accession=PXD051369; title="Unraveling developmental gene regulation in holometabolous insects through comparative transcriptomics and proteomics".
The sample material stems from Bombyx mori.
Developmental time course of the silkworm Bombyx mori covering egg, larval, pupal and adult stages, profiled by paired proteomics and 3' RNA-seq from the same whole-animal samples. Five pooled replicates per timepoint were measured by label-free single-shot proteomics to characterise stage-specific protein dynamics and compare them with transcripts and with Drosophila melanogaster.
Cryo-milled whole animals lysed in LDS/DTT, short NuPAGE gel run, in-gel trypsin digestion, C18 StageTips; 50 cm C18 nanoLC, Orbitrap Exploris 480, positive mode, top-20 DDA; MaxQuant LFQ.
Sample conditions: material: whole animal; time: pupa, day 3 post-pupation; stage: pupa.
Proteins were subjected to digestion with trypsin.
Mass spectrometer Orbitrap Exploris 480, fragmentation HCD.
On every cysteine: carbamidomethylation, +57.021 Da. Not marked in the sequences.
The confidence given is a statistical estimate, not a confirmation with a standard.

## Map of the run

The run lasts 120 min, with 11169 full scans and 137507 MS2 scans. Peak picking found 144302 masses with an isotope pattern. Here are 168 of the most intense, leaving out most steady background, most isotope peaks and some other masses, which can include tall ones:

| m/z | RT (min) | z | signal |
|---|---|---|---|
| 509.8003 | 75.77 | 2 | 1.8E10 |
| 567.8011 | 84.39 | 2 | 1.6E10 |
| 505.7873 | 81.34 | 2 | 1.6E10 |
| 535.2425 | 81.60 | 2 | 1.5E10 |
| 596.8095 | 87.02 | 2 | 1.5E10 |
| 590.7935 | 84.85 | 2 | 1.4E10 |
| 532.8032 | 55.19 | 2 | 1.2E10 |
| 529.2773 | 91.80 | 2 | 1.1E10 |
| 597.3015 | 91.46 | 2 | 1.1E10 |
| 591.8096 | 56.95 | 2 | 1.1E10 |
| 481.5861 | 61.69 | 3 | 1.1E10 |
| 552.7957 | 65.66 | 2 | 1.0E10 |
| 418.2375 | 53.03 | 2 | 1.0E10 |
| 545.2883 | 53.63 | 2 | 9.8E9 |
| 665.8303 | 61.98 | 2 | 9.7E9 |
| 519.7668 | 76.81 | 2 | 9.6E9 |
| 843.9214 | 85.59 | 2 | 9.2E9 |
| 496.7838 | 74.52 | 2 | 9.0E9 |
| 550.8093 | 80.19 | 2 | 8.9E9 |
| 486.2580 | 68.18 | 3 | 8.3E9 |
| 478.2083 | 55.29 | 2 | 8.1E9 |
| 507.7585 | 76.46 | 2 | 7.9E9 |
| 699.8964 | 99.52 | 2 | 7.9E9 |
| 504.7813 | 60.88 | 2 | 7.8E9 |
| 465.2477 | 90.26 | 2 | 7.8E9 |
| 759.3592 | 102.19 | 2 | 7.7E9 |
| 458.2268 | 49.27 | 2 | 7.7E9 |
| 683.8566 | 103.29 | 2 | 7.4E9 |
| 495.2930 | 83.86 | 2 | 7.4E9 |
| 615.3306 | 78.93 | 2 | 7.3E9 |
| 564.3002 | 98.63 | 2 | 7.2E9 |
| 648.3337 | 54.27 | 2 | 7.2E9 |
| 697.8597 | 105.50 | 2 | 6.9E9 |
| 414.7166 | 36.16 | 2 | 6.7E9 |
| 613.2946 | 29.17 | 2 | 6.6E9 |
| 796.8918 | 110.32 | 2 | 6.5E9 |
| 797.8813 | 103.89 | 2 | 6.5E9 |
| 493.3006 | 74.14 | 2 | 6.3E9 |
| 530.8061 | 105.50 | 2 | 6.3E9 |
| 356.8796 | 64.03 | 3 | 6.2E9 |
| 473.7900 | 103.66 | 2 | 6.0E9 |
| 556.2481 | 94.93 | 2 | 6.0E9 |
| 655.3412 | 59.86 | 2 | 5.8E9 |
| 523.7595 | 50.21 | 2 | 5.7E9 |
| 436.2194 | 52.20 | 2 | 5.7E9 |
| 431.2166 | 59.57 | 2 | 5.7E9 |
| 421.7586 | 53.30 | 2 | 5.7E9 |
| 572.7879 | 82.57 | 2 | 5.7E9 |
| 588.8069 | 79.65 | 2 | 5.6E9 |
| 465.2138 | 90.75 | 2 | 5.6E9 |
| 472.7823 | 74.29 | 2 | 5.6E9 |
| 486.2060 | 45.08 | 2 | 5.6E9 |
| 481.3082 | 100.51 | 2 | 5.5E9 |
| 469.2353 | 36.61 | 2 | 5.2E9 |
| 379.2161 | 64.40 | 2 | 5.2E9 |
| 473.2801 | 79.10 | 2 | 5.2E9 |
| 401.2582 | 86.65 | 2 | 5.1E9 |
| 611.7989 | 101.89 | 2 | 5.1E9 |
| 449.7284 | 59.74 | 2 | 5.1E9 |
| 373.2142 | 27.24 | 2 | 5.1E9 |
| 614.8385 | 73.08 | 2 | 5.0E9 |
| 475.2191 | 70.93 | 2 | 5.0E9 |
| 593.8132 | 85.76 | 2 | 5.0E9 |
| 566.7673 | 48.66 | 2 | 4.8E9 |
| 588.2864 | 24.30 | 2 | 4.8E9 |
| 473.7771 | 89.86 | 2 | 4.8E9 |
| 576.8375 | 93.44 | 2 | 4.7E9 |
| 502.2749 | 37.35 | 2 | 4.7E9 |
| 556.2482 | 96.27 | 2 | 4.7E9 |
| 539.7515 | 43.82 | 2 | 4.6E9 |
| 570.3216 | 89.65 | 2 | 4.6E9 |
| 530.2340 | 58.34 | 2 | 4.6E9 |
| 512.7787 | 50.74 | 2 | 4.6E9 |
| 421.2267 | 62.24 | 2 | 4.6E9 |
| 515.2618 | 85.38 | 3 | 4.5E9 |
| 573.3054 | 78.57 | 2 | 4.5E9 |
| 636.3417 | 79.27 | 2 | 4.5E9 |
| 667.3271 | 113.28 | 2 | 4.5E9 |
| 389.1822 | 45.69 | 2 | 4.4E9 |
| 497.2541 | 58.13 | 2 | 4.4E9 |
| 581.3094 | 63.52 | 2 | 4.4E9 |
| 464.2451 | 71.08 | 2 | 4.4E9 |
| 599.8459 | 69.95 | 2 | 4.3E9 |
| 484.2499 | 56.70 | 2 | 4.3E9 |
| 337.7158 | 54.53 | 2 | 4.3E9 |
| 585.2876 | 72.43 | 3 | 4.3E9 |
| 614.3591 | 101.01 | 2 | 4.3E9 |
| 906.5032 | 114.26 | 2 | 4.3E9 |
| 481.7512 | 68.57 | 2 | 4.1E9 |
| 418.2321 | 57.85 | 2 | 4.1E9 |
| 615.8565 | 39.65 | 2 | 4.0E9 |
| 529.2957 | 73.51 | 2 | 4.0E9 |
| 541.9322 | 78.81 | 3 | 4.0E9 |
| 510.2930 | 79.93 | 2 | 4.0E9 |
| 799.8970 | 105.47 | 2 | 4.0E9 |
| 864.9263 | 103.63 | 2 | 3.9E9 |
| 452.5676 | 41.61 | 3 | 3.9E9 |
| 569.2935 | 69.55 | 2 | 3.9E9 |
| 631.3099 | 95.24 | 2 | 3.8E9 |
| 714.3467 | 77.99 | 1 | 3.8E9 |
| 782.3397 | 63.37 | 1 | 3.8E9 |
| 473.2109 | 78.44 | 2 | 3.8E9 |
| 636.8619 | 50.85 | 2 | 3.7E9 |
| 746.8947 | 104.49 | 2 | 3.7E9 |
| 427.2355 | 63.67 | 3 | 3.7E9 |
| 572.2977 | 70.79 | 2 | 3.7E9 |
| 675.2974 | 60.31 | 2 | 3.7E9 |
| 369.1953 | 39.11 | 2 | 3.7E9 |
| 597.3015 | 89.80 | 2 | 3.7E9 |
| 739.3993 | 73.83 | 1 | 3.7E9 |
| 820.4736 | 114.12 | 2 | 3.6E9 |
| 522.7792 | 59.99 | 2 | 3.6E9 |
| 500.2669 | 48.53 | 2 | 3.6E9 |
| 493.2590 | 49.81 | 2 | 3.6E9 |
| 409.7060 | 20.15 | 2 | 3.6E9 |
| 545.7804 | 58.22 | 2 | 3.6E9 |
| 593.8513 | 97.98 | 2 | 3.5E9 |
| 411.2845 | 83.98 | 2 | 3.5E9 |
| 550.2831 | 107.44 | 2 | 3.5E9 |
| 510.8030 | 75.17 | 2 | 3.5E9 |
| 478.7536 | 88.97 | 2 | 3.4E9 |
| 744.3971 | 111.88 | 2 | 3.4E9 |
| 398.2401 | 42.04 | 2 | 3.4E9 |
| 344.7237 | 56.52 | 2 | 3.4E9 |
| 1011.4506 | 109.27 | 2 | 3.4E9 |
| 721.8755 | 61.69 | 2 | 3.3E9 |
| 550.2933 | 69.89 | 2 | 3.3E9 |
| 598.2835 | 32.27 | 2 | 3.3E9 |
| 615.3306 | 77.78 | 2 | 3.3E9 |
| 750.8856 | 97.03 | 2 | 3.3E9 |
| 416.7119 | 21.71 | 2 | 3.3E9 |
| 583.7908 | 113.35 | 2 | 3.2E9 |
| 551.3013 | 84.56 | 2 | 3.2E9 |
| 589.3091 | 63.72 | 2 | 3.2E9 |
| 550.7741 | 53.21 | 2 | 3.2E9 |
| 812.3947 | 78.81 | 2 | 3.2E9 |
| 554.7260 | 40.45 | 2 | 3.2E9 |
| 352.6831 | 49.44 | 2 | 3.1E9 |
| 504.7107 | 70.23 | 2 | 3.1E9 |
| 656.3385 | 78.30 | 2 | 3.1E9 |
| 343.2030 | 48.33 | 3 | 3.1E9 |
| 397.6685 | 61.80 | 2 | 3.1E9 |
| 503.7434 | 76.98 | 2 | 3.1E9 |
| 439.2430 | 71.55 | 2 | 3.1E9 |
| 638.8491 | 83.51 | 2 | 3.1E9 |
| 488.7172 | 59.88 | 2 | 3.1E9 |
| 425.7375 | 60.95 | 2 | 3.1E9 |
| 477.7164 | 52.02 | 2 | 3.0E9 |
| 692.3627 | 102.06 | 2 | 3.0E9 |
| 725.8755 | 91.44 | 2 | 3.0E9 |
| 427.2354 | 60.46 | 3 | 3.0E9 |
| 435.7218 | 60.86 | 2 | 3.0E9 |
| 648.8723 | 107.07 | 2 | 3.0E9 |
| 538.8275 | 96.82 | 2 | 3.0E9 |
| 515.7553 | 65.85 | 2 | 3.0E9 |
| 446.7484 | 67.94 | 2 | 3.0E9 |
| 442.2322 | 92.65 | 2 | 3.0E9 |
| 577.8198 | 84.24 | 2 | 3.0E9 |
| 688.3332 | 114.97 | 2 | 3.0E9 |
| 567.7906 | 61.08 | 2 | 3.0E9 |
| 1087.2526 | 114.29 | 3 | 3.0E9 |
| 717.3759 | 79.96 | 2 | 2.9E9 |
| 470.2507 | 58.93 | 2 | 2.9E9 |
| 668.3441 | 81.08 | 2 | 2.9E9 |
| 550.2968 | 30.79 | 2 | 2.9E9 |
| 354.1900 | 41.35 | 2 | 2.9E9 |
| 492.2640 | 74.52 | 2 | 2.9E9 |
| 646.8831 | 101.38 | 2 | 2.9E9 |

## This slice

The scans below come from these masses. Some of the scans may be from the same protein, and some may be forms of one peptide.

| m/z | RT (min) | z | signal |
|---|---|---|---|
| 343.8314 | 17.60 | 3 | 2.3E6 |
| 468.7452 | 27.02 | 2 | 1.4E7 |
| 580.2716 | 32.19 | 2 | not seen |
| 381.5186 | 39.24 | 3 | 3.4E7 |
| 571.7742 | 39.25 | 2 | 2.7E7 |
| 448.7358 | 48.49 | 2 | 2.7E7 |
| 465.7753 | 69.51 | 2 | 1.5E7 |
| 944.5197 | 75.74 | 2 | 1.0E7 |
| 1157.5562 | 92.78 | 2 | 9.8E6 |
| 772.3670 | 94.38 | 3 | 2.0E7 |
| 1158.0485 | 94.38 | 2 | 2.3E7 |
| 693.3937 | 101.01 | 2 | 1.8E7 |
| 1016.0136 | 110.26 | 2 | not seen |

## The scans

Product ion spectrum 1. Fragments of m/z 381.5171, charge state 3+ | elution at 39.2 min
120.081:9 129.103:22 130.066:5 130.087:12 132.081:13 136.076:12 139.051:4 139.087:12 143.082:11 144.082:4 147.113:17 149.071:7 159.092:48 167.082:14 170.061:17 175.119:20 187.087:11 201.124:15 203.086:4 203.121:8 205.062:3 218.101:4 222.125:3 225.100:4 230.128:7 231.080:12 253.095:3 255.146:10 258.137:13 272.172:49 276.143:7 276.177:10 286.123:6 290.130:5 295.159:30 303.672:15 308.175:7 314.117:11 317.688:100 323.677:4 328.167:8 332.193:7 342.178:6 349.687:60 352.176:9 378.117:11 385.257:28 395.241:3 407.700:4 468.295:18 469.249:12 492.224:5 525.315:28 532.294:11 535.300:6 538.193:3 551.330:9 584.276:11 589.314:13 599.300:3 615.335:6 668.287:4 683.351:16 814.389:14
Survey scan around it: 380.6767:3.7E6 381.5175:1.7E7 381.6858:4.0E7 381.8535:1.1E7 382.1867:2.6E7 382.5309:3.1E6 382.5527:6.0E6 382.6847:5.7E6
Peak labels: 147.113 is y1 +K, 332.193 is y3 +GQ, 469.249 is y4 +H, 584.276 is y5 +D, 683.351 is y6 +V, 342.178 is y6^2, 814.389 is y7 +M, 407.700 is y7^2, 143.082 is b2 +AA, 129.103 is y1-18, 130.087 is y1-17, 492.224 is y8-17^2, 159.092 is imm(W)
Peptide call: AAWMVDHGQK - good

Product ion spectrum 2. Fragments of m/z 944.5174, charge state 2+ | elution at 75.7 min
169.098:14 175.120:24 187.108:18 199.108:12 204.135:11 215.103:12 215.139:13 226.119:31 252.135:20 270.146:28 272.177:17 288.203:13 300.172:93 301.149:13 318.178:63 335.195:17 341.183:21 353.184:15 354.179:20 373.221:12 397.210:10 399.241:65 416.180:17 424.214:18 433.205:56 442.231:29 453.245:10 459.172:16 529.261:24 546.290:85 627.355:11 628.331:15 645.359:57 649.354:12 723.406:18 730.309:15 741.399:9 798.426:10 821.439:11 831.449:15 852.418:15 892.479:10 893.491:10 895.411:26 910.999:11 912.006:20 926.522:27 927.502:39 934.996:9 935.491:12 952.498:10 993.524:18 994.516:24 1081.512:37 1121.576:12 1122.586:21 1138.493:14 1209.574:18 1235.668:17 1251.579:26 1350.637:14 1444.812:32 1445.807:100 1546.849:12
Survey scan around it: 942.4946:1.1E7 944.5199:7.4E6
Peak labels: 335.195 is y3 +TSK, 649.354 is y6 +SQV, 821.439 is y8 +TA, 892.479 is y9 +A, 993.524 is y10 +T, 1122.586 is y11 +Q[Deamidated], 1235.668 is y12 +L, 1445.807 is y14 +PL, 723.406 is y14^2, 1546.849 is y15 +T, 169.098 is b2 +AP, 270.146 is b3 +T, 341.183 is b4 +A, 442.231 is b5 +T, 252.135 is b3-18, 424.214 is b5-18, 934.996 is parent-18^2, 935.491 is parent-17^2
Peptide call: APTATPLLQ[Deamidated]TATASQVTSK selected as M+1 - fair / APTATPLLQTATASQVTSK selected as M+2 - speculative
The extra dalton could be deamidation or an isotope peak.

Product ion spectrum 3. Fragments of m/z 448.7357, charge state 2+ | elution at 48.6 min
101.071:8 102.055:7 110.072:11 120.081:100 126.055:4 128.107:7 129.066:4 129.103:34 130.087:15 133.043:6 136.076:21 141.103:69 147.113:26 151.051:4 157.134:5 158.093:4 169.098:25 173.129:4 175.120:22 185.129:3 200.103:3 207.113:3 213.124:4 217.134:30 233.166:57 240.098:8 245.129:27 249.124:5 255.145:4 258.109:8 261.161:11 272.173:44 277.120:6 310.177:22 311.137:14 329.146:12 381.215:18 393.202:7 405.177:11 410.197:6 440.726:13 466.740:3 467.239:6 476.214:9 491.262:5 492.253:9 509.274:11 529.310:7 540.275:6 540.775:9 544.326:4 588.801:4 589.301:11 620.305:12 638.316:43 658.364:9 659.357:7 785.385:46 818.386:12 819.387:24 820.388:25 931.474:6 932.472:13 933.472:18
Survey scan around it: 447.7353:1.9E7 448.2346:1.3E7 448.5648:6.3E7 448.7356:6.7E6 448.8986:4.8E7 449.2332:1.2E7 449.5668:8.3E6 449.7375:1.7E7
Peak labels: -
Peptide call: no peptide assigned

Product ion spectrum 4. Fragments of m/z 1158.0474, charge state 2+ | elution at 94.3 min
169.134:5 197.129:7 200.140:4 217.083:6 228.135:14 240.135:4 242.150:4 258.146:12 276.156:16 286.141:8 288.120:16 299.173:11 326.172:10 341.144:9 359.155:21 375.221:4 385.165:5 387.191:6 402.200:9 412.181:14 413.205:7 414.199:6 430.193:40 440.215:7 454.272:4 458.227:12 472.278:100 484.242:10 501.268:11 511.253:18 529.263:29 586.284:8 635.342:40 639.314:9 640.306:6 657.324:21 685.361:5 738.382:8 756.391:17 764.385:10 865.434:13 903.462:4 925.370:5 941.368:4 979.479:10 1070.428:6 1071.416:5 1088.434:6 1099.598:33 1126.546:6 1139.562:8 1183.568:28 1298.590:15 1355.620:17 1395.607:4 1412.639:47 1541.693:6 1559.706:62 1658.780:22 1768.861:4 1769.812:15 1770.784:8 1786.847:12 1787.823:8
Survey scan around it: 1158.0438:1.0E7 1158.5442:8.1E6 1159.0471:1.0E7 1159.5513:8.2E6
Peak labels: 276.156 is y2 +EK, 375.221 is y3 +V, 472.278 is y4 +P, 635.342 is y5 +Y, 764.385 is y6 +E, 865.434 is y7 +T, 979.479 is y8 +N, 1126.546 is y9 +F, 1183.568 is y10 +G, 1298.590 is y11 +N[Deamidated], 1355.620 is y12 +G, 1412.639 is y13 +G, 1559.706 is y14 +F, 1658.780 is y15 +V, 1786.847 is y16 +Q, 359.155 is b4, 430.193 is b5 +A, 529.263 is b6 +V, 657.324 is b7 +Q, 756.391 is b8 +V, 903.462 is b9 +F, 258.146 is y2-18, 454.272 is y4-18, 1395.607 is y13-17, 1541.693 is y14-18, 1769.812 is y16-17, 341.144 is b4-18, 412.181 is b5-18, 511.253 is b6-18, 639.314 is b7-18, 738.382 is b8-18, 402.200 is a5, 501.268 is a6, 169.134 is internal-PV-28, 197.129 is internal-PV, 200.140 is internal-VQ-28, 217.083 is internal-TD, 228.135 is internal-VQ, 286.141 is internal-DAV, 288.120 is internal-ATD, 299.173 is internal-AVQ, 326.172 is internal-PVE, 387.191 is internal-TDAV, 414.199 is internal-DAVQ
Peptide call: AATDAVQVFGGN[Deamidated]GFNTEYPVEK - firm

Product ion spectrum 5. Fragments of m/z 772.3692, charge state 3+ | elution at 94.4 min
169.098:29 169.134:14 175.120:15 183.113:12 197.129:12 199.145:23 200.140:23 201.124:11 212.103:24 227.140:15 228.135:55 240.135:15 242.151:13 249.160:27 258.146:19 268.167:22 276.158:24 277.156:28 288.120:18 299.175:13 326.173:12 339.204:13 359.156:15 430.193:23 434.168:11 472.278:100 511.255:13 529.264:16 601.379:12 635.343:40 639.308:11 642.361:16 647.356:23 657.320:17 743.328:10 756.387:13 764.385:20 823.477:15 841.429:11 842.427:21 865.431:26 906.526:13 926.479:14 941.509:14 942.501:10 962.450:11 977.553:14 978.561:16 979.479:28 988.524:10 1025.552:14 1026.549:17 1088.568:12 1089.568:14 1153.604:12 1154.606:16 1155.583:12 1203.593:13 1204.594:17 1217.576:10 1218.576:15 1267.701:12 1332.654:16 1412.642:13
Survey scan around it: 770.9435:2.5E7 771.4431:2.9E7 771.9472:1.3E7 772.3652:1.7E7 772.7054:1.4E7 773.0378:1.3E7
Same neutral mass as scan 4, in a different charge state and at about the same time. The peaks in common include that scan's b8, y2, y4, y5, y6, y7, y8 and y13.
Peak labels: 276.158 is y2 +EK, 472.278 is y4 +PV, 635.343 is y5 +Y, 764.385 is y6 +E, 865.431 is y7 +T, 979.479 is y8 +N, 1412.642 is y13, 359.156 is b4, 430.193 is b5 +A, 529.264 is b6 +V, 657.320 is b7 +Q, 756.387 is b8 +V, 258.146 is y2-18, 962.450 is y8-17, 511.255 is b6-18, 639.308 is b7-18, 288.120 is internal-ATD, 299.175 is internal-AVQ, 326.173 is internal-PVE, 434.168 is internal-N[Deamidated]GFN
Peptide call: AATDAVQVFGGN[Deamidated]GFNTEYPVEK - good

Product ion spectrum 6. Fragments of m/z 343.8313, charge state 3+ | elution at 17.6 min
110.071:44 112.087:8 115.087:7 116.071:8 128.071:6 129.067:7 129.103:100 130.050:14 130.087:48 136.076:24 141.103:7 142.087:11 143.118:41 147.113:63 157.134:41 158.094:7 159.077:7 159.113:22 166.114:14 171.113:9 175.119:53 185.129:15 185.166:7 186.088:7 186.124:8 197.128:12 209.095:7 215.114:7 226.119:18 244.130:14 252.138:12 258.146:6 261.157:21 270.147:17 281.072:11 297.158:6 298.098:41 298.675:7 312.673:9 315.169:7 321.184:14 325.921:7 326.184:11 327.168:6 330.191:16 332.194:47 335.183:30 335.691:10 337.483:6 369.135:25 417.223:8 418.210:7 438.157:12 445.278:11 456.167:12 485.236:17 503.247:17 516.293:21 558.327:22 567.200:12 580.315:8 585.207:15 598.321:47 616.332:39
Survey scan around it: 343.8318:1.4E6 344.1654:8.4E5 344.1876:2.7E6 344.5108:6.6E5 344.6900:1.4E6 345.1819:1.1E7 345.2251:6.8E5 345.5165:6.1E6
Peak labels: 147.113 is y1 +K, 261.157 is y2 +N, 332.194 is y3 +A, 445.278 is y4 +I, 298.098 is b2 +CH, 369.135 is b3 +A, 456.167 is b4 +S, 585.207 is b5 +E, 129.103 is y1-18, 130.087 is y1-17, 244.130 is y2-17, 315.169 is y3-17, 438.157 is b4-18, 567.200 is b5-18, 110.071 is imm(H)
Peptide call: CHASEIANK - firm

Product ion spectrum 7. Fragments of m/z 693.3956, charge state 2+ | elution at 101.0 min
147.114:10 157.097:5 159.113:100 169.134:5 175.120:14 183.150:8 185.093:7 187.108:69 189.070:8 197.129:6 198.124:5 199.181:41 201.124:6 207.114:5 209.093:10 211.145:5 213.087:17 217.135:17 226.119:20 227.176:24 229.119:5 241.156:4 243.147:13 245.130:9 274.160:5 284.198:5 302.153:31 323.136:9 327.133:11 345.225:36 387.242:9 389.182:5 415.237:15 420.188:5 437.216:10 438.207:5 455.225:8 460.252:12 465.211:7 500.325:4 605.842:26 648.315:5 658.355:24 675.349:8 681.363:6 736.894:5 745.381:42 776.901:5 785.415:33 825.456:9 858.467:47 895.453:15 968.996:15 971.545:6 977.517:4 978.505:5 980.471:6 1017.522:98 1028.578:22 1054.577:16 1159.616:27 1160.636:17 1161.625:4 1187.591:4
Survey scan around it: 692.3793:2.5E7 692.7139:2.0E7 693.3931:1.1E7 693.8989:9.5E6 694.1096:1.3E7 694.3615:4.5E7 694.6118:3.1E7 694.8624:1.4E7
Peak labels: 175.120 is y1 +R, 345.225 is y3 +GI, 460.252 is y4 +N[Deamidated], 658.355 is y6 +PT, 745.381 is y7 +S, 858.467 is y8 +L, 971.545 is y9 +I, 1028.578 is y10 +G, 1159.616 is y11 +M, 227.176 is b2 +II, 415.237 is b4 +MG, 199.181 is a2, 387.242 is a4, 284.198 is internal-GIL, 302.153 is internal-IMG
Peptide call: IIMGILSPTN[Deamidated]GIR - firm

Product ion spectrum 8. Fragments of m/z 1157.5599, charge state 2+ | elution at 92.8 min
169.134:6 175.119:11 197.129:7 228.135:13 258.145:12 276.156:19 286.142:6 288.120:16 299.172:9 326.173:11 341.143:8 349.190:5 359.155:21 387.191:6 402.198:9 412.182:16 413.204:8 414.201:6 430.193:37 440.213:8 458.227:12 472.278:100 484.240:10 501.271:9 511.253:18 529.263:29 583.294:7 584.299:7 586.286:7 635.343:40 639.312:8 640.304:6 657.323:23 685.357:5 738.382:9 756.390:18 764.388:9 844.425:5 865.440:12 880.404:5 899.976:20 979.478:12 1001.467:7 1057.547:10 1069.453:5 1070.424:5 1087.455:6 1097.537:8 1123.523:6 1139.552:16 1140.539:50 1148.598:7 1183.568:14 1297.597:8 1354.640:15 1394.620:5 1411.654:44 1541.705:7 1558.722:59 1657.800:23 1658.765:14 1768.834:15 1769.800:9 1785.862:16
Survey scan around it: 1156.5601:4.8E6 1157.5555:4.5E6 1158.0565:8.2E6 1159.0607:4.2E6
Compared with scan 4, the neutral mass is about 0.97 Da lighter. Recurring here: that scan's b8, y2, y4, y5, y6, y7, y8 and y10. Moved by the same mass: that scan's y11 to 1297.597, y12 to 1354.640, y13 to 1411.654, y14 to 1558.722, y15 to 1657.800.
Peak labels: 276.156 is y2 +EK, 472.278 is y4 +PV, 635.343 is y5 +Y, 764.388 is y6 +E, 865.440 is y7 +T, 979.478 is y8 +N, 1183.568 is y10 +GF, 1297.597 is y11 +N, 1354.640 is y12 +G, 1411.654 is y13 +G, 1558.722 is y14 +F, 1657.800 is y15 +V, 1785.862 is y16 +Q, 359.155 is b4, 430.193 is b5 +A, 529.263 is b6 +V, 657.323 is b7 +Q, 756.390 is b8 +V, 258.145 is y2-18, 1394.620 is y13-17, 1541.705 is y14-17, 1768.834 is y16-17, 341.143 is b4-18, 412.182 is b5-18, 511.253 is b6-18, 639.312 is b7-18, 640.304 is b7-17, 738.382 is b8-18, 402.198 is a5, 501.271 is a6, 169.134 is internal-PV-28, 197.129 is internal-PV, 228.135 is internal-VQ, 286.142 is internal-DAV, 288.120 is internal-ATD, 299.172 is internal-AVQ, 326.173 is internal-PVE, 387.191 is internal-TDAV, 414.201 is internal-DAVQ
Peptide call: AATDAVQVFGGNGFNTEYPVEK - firm

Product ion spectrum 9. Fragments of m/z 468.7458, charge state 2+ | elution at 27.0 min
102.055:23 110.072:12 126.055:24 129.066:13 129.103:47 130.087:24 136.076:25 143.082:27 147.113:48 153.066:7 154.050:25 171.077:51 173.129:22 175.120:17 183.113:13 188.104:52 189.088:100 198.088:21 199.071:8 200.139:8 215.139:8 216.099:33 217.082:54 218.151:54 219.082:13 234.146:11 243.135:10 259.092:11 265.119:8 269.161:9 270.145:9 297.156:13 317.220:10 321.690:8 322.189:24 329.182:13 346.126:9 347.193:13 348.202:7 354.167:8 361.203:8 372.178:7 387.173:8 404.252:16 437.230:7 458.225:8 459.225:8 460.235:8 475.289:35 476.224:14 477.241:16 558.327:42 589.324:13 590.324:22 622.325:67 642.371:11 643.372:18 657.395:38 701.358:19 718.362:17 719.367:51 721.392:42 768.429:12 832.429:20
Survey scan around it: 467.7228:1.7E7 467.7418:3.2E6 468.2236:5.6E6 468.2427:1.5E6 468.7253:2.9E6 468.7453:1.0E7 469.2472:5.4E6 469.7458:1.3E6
Peak labels: 147.113 is y1 +K, 218.151 is y2 +A, 317.220 is y3 +V, 404.252 is y4 +S, 475.289 is y5 +A, 622.325 is y6 +M[Oxidation], 721.392 is y7 +V, 361.203 is y7^2, 216.099 is b2 +NT, 129.103 is y1-18, 130.087 is y1-17, 200.139 is y2-18, 558.327 is y6-64, 657.395 is y7-64, 198.088 is b2-18, 199.071 is b2-17, 297.156 is b3-18, 188.104 is a2, 460.235 is parent-17^2, 329.182 is internal-ASVA
Peptide call: NTVM[Oxidation]ASVAK - firm

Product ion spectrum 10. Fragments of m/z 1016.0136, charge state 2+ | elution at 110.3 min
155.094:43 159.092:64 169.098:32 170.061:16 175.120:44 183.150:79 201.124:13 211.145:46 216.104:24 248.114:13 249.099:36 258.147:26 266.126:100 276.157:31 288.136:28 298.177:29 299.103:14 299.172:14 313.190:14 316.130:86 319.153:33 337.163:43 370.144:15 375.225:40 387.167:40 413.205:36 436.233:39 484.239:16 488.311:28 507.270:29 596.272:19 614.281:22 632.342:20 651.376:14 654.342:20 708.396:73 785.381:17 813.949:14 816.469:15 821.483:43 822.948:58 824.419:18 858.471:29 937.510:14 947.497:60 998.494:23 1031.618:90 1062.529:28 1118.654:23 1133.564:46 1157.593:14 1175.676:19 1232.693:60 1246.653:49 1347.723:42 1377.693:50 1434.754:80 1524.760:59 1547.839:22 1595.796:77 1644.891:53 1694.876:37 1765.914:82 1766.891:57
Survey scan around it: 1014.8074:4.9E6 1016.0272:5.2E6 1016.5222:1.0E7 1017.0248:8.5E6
Peak labels: 175.120 is y1 +R, 632.342 is y6, 816.469 is y8 +AI, 947.497 is y9 +M, 1062.529 is y10 +D, 1133.564 is y11 +A, 1246.653 is y12 +L, 1377.693 is y13 +M, 1524.760 is y14 +F, 1595.796 is y15 +A, 1694.876 is y16 +V, 1765.914 is y17 +A, 266.126 is b2 +HQ, 337.163 is b3 +A, 436.233 is b4 +V, 507.270 is b5 +A, 654.342 is b6 +F, 785.381 is b7 +M, 248.114 is b2-18, 249.099 is b2-17, 319.153 is b3-18, 299.172 is internal-QAV
Peptide call: HQAVAFMLADMAIGVETAR - firm

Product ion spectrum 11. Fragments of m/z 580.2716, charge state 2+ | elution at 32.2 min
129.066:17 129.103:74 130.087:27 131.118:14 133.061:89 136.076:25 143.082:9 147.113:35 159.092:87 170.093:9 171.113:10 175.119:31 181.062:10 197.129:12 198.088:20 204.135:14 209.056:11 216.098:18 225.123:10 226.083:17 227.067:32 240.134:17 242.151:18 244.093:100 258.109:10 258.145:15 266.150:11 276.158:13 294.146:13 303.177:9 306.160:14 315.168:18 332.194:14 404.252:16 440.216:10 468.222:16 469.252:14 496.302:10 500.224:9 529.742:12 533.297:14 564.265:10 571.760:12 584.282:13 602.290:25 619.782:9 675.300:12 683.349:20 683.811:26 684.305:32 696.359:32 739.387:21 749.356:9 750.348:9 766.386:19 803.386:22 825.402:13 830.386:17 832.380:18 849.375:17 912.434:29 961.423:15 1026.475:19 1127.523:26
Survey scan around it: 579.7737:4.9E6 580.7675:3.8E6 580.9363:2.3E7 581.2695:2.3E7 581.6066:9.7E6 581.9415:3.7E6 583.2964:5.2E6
Peak labels: 147.113 is y1 +K, 332.194 is y3 +GQ, 469.252 is y4 +H, 584.282 is y5 +D, 683.349 is y6 +V, 830.386 is y7 +M[Oxidation], 143.082 is b2 +AA, 129.103 is y1-18, 130.087 is y1-17, 258.145 is y2-17, 315.168 is y3-17, 766.386 is y7-64, 500.224 is y8-17^2, 159.092 is imm(W)
Peptide call: AAWM[Oxidation]VDHGQK selected as M+1 - firm

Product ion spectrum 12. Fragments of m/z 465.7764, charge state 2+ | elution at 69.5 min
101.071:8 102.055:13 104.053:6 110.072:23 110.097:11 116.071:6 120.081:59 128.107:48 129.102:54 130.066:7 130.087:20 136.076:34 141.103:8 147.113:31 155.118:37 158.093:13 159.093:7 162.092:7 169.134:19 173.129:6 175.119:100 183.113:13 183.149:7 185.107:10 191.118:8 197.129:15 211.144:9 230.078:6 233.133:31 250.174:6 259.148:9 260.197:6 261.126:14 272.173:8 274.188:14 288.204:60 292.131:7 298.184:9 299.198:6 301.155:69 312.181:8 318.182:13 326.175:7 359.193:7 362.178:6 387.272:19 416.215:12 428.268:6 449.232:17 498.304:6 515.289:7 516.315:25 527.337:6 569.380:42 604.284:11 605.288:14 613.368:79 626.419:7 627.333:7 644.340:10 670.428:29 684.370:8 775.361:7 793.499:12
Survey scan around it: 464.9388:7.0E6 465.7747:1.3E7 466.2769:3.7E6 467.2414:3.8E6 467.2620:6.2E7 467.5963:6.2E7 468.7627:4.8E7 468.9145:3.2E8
Peak labels: 175.119 is y1 +R, 288.204 is y2 +L, 569.380 is y5 +PAL, 670.428 is y6 +T, 261.126 is b2 +M[Oxidation]I, 362.178 is b3 +T, 158.093 is y1-17, 197.129 is b2-64, 233.133 is a2, 104.053 is imm(M)
Peptide call: M[Oxidation]ITPALLR - tentative

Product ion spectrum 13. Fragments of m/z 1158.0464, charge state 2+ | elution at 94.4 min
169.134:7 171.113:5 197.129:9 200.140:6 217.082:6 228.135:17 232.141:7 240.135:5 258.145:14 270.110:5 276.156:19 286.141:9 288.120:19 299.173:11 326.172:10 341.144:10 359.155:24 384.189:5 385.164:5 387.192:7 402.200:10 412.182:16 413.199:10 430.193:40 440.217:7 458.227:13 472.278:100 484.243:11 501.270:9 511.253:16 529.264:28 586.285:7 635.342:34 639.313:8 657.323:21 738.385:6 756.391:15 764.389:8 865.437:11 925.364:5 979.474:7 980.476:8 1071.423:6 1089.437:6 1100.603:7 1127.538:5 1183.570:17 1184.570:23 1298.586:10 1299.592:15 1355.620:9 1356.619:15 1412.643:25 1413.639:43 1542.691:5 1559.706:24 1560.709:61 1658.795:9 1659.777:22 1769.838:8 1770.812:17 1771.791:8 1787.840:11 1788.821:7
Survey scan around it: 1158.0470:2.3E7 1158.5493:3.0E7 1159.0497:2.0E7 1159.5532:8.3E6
Same precursor as scan 4 and at about the same time. The peaks in common include that scan's y7, y8, y10, y11, y12, y13, y14 and y15.
Peak labels: 276.156 is y2 +EK, 472.278 is y4 +PV, 635.342 is y5 +Y, 764.389 is y6 +E, 865.437 is y7 +T, 979.474 is y8 +N, 1183.570 is y10 +GF, 1298.586 is y11 +N[Deamidated], 1355.620 is y12 +G, 1412.643 is y13 +G, 1559.706 is y14 +F, 1658.795 is y15 +V, 359.155 is b4, 430.193 is b5 +A, 529.264 is b6 +V, 657.323 is b7 +Q, 756.391 is b8 +V, 258.145 is y2-18, 1542.691 is y14-17, 341.144 is b4-18, 412.182 is b5-18, 511.253 is b6-18, 639.313 is b7-18, 738.385 is b8-18, 402.200 is a5, 501.270 is a6, 169.134 is internal-PV-28, 171.113 is internal-AV, 197.129 is internal-PV, 200.140 is internal-VQ-28, 217.082 is internal-TD, 228.135 is internal-VQ, 270.110 is internal-ATD-18, 286.141 is internal-DAV, 288.120 is internal-ATD, 299.173 is internal-AVQ, 326.172 is internal-PVE, 387.192 is internal-TDAV, 980.476 is y8 isotope, 1184.570 is y10 isotope, 1299.592 is y11 isotope
Peptide call: AATDAVQVFGGN[Deamidated]GFNTEYPVEK - good / AATDAVQVFGGNGFN[Deamidated]TEYPVEK - speculative
The peaks do not settle the modification site.

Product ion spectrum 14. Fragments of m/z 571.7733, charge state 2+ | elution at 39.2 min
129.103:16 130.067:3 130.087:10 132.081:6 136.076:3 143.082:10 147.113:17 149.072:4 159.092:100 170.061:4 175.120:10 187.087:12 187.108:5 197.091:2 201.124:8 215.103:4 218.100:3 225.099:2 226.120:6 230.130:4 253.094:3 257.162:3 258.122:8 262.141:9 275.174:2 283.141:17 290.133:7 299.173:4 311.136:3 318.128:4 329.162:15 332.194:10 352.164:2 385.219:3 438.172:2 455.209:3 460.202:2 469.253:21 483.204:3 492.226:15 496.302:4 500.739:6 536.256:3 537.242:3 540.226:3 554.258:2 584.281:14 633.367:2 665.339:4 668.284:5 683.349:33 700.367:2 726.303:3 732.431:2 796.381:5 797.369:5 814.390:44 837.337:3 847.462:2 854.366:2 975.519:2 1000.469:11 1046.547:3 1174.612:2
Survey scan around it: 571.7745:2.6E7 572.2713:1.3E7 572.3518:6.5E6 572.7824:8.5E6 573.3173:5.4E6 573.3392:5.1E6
Same neutral mass as scan 1, in a different charge state and at about the same time. Recurring here: that scan's b2, y1, y3, y4, y5, y6 and y7.
Peak labels: 147.113 is y1 +K, 275.174 is y2 +Q, 332.194 is y3 +G, 469.253 is y4 +H, 584.281 is y5 +D, 683.349 is y6 +V, 814.390 is y7 +M, 1000.469 is y8 +W, 500.739 is y8^2, 536.256 is y9^2 +A, 143.082 is b2 +AA, 329.162 is b3 +W, 460.202 is b4 +M, 129.103 is y1-18, 130.087 is y1-17, 257.162 is y2-18, 665.339 is y6-18, 796.381 is y7-18, 797.369 is y7-17, 492.226 is y8-17^2, 187.108 is internal-VD-28, 215.103 is internal-VD, 225.099 is internal-DH-28, 253.094 is internal-DH, 290.133 is internal-WM-28, 318.128 is internal-WM, 352.164 is internal-VDH, 438.172 is internal-DHGQ, 483.204 is internal-MVDH, 159.092 is imm(W)
Peptide call: AAWMVDHGQK - firm

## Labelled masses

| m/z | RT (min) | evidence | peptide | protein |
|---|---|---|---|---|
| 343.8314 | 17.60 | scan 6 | CHASEIANK | Medium-chain specific acyl-CoA dehydrogenase, mitochondrial (A0A8R2APE9) |
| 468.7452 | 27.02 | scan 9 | NTVM[Oxidation]ASVAK | Medium-chain specific acyl-CoA dehydrogenase, mitochondrial (A0A8R2APE9) |
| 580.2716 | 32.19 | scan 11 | AAWM[Oxidation]VDHGQK selected as M+1 | Medium-chain specific acyl-CoA dehydrogenase, mitochondrial (A0A8R2APE9) |
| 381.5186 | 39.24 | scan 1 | AAWMVDHGQK | Medium-chain specific acyl-CoA dehydrogenase, mitochondrial (A0A8R2APE9) |
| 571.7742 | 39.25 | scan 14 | AAWMVDHGQK | Medium-chain specific acyl-CoA dehydrogenase, mitochondrial (A0A8R2APE9) |
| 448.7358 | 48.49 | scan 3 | unassigned | - |
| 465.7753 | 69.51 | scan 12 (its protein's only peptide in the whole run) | M[Oxidation]ITPALLR (only a guess) | Uncharacterized protein (A0A8R2LV43), if the peptide is right (rests on one peptide) |
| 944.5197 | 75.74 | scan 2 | APTATPLLQ[Deamidated]TATASQVTSK selected as M+1 (uncertain) | ATP-binding cassette sub-family F member 3 (A0A8R2QYC9) |
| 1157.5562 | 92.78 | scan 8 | AATDAVQVFGGNGFNTEYPVEK | Medium-chain specific acyl-CoA dehydrogenase, mitochondrial (A0A8R2APE9) |
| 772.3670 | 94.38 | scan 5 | AATDAVQVFGGN[Deamidated]GFNTEYPVEK | Medium-chain specific acyl-CoA dehydrogenase, mitochondrial (A0A8R2APE9) |
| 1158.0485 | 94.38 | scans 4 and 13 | AATDAVQVFGGN[Deamidated]GFNTEYPVEK | Medium-chain specific acyl-CoA dehydrogenase, mitochondrial (A0A8R2APE9) |
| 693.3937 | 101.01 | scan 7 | IIMGILSPTN[Deamidated]GIR | ATP-binding cassette sub-family F member 3 (A0A8R2QYC9) |
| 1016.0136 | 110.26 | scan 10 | HQAVAFMLADMAIGVETAR | Medium-chain specific acyl-CoA dehydrogenase, mitochondrial (A0A8R2APE9) |

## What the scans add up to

- Scans 1, 4, 5, 6, 8, 9, 10, 11, 13 and 14: 5 peptides of Medium-chain specific acyl-CoA dehydrogenase, mitochondrial (A0A8R2APE9). These scans cover residues 316-334 and 340-389 of its 423 residues.
- Scans 2 and 7: 2 peptides of ATP-binding cassette sub-family F member 3 (A0A8R2QYC9). These scans cover residues 143-161 and 535-547 of its 706 residues.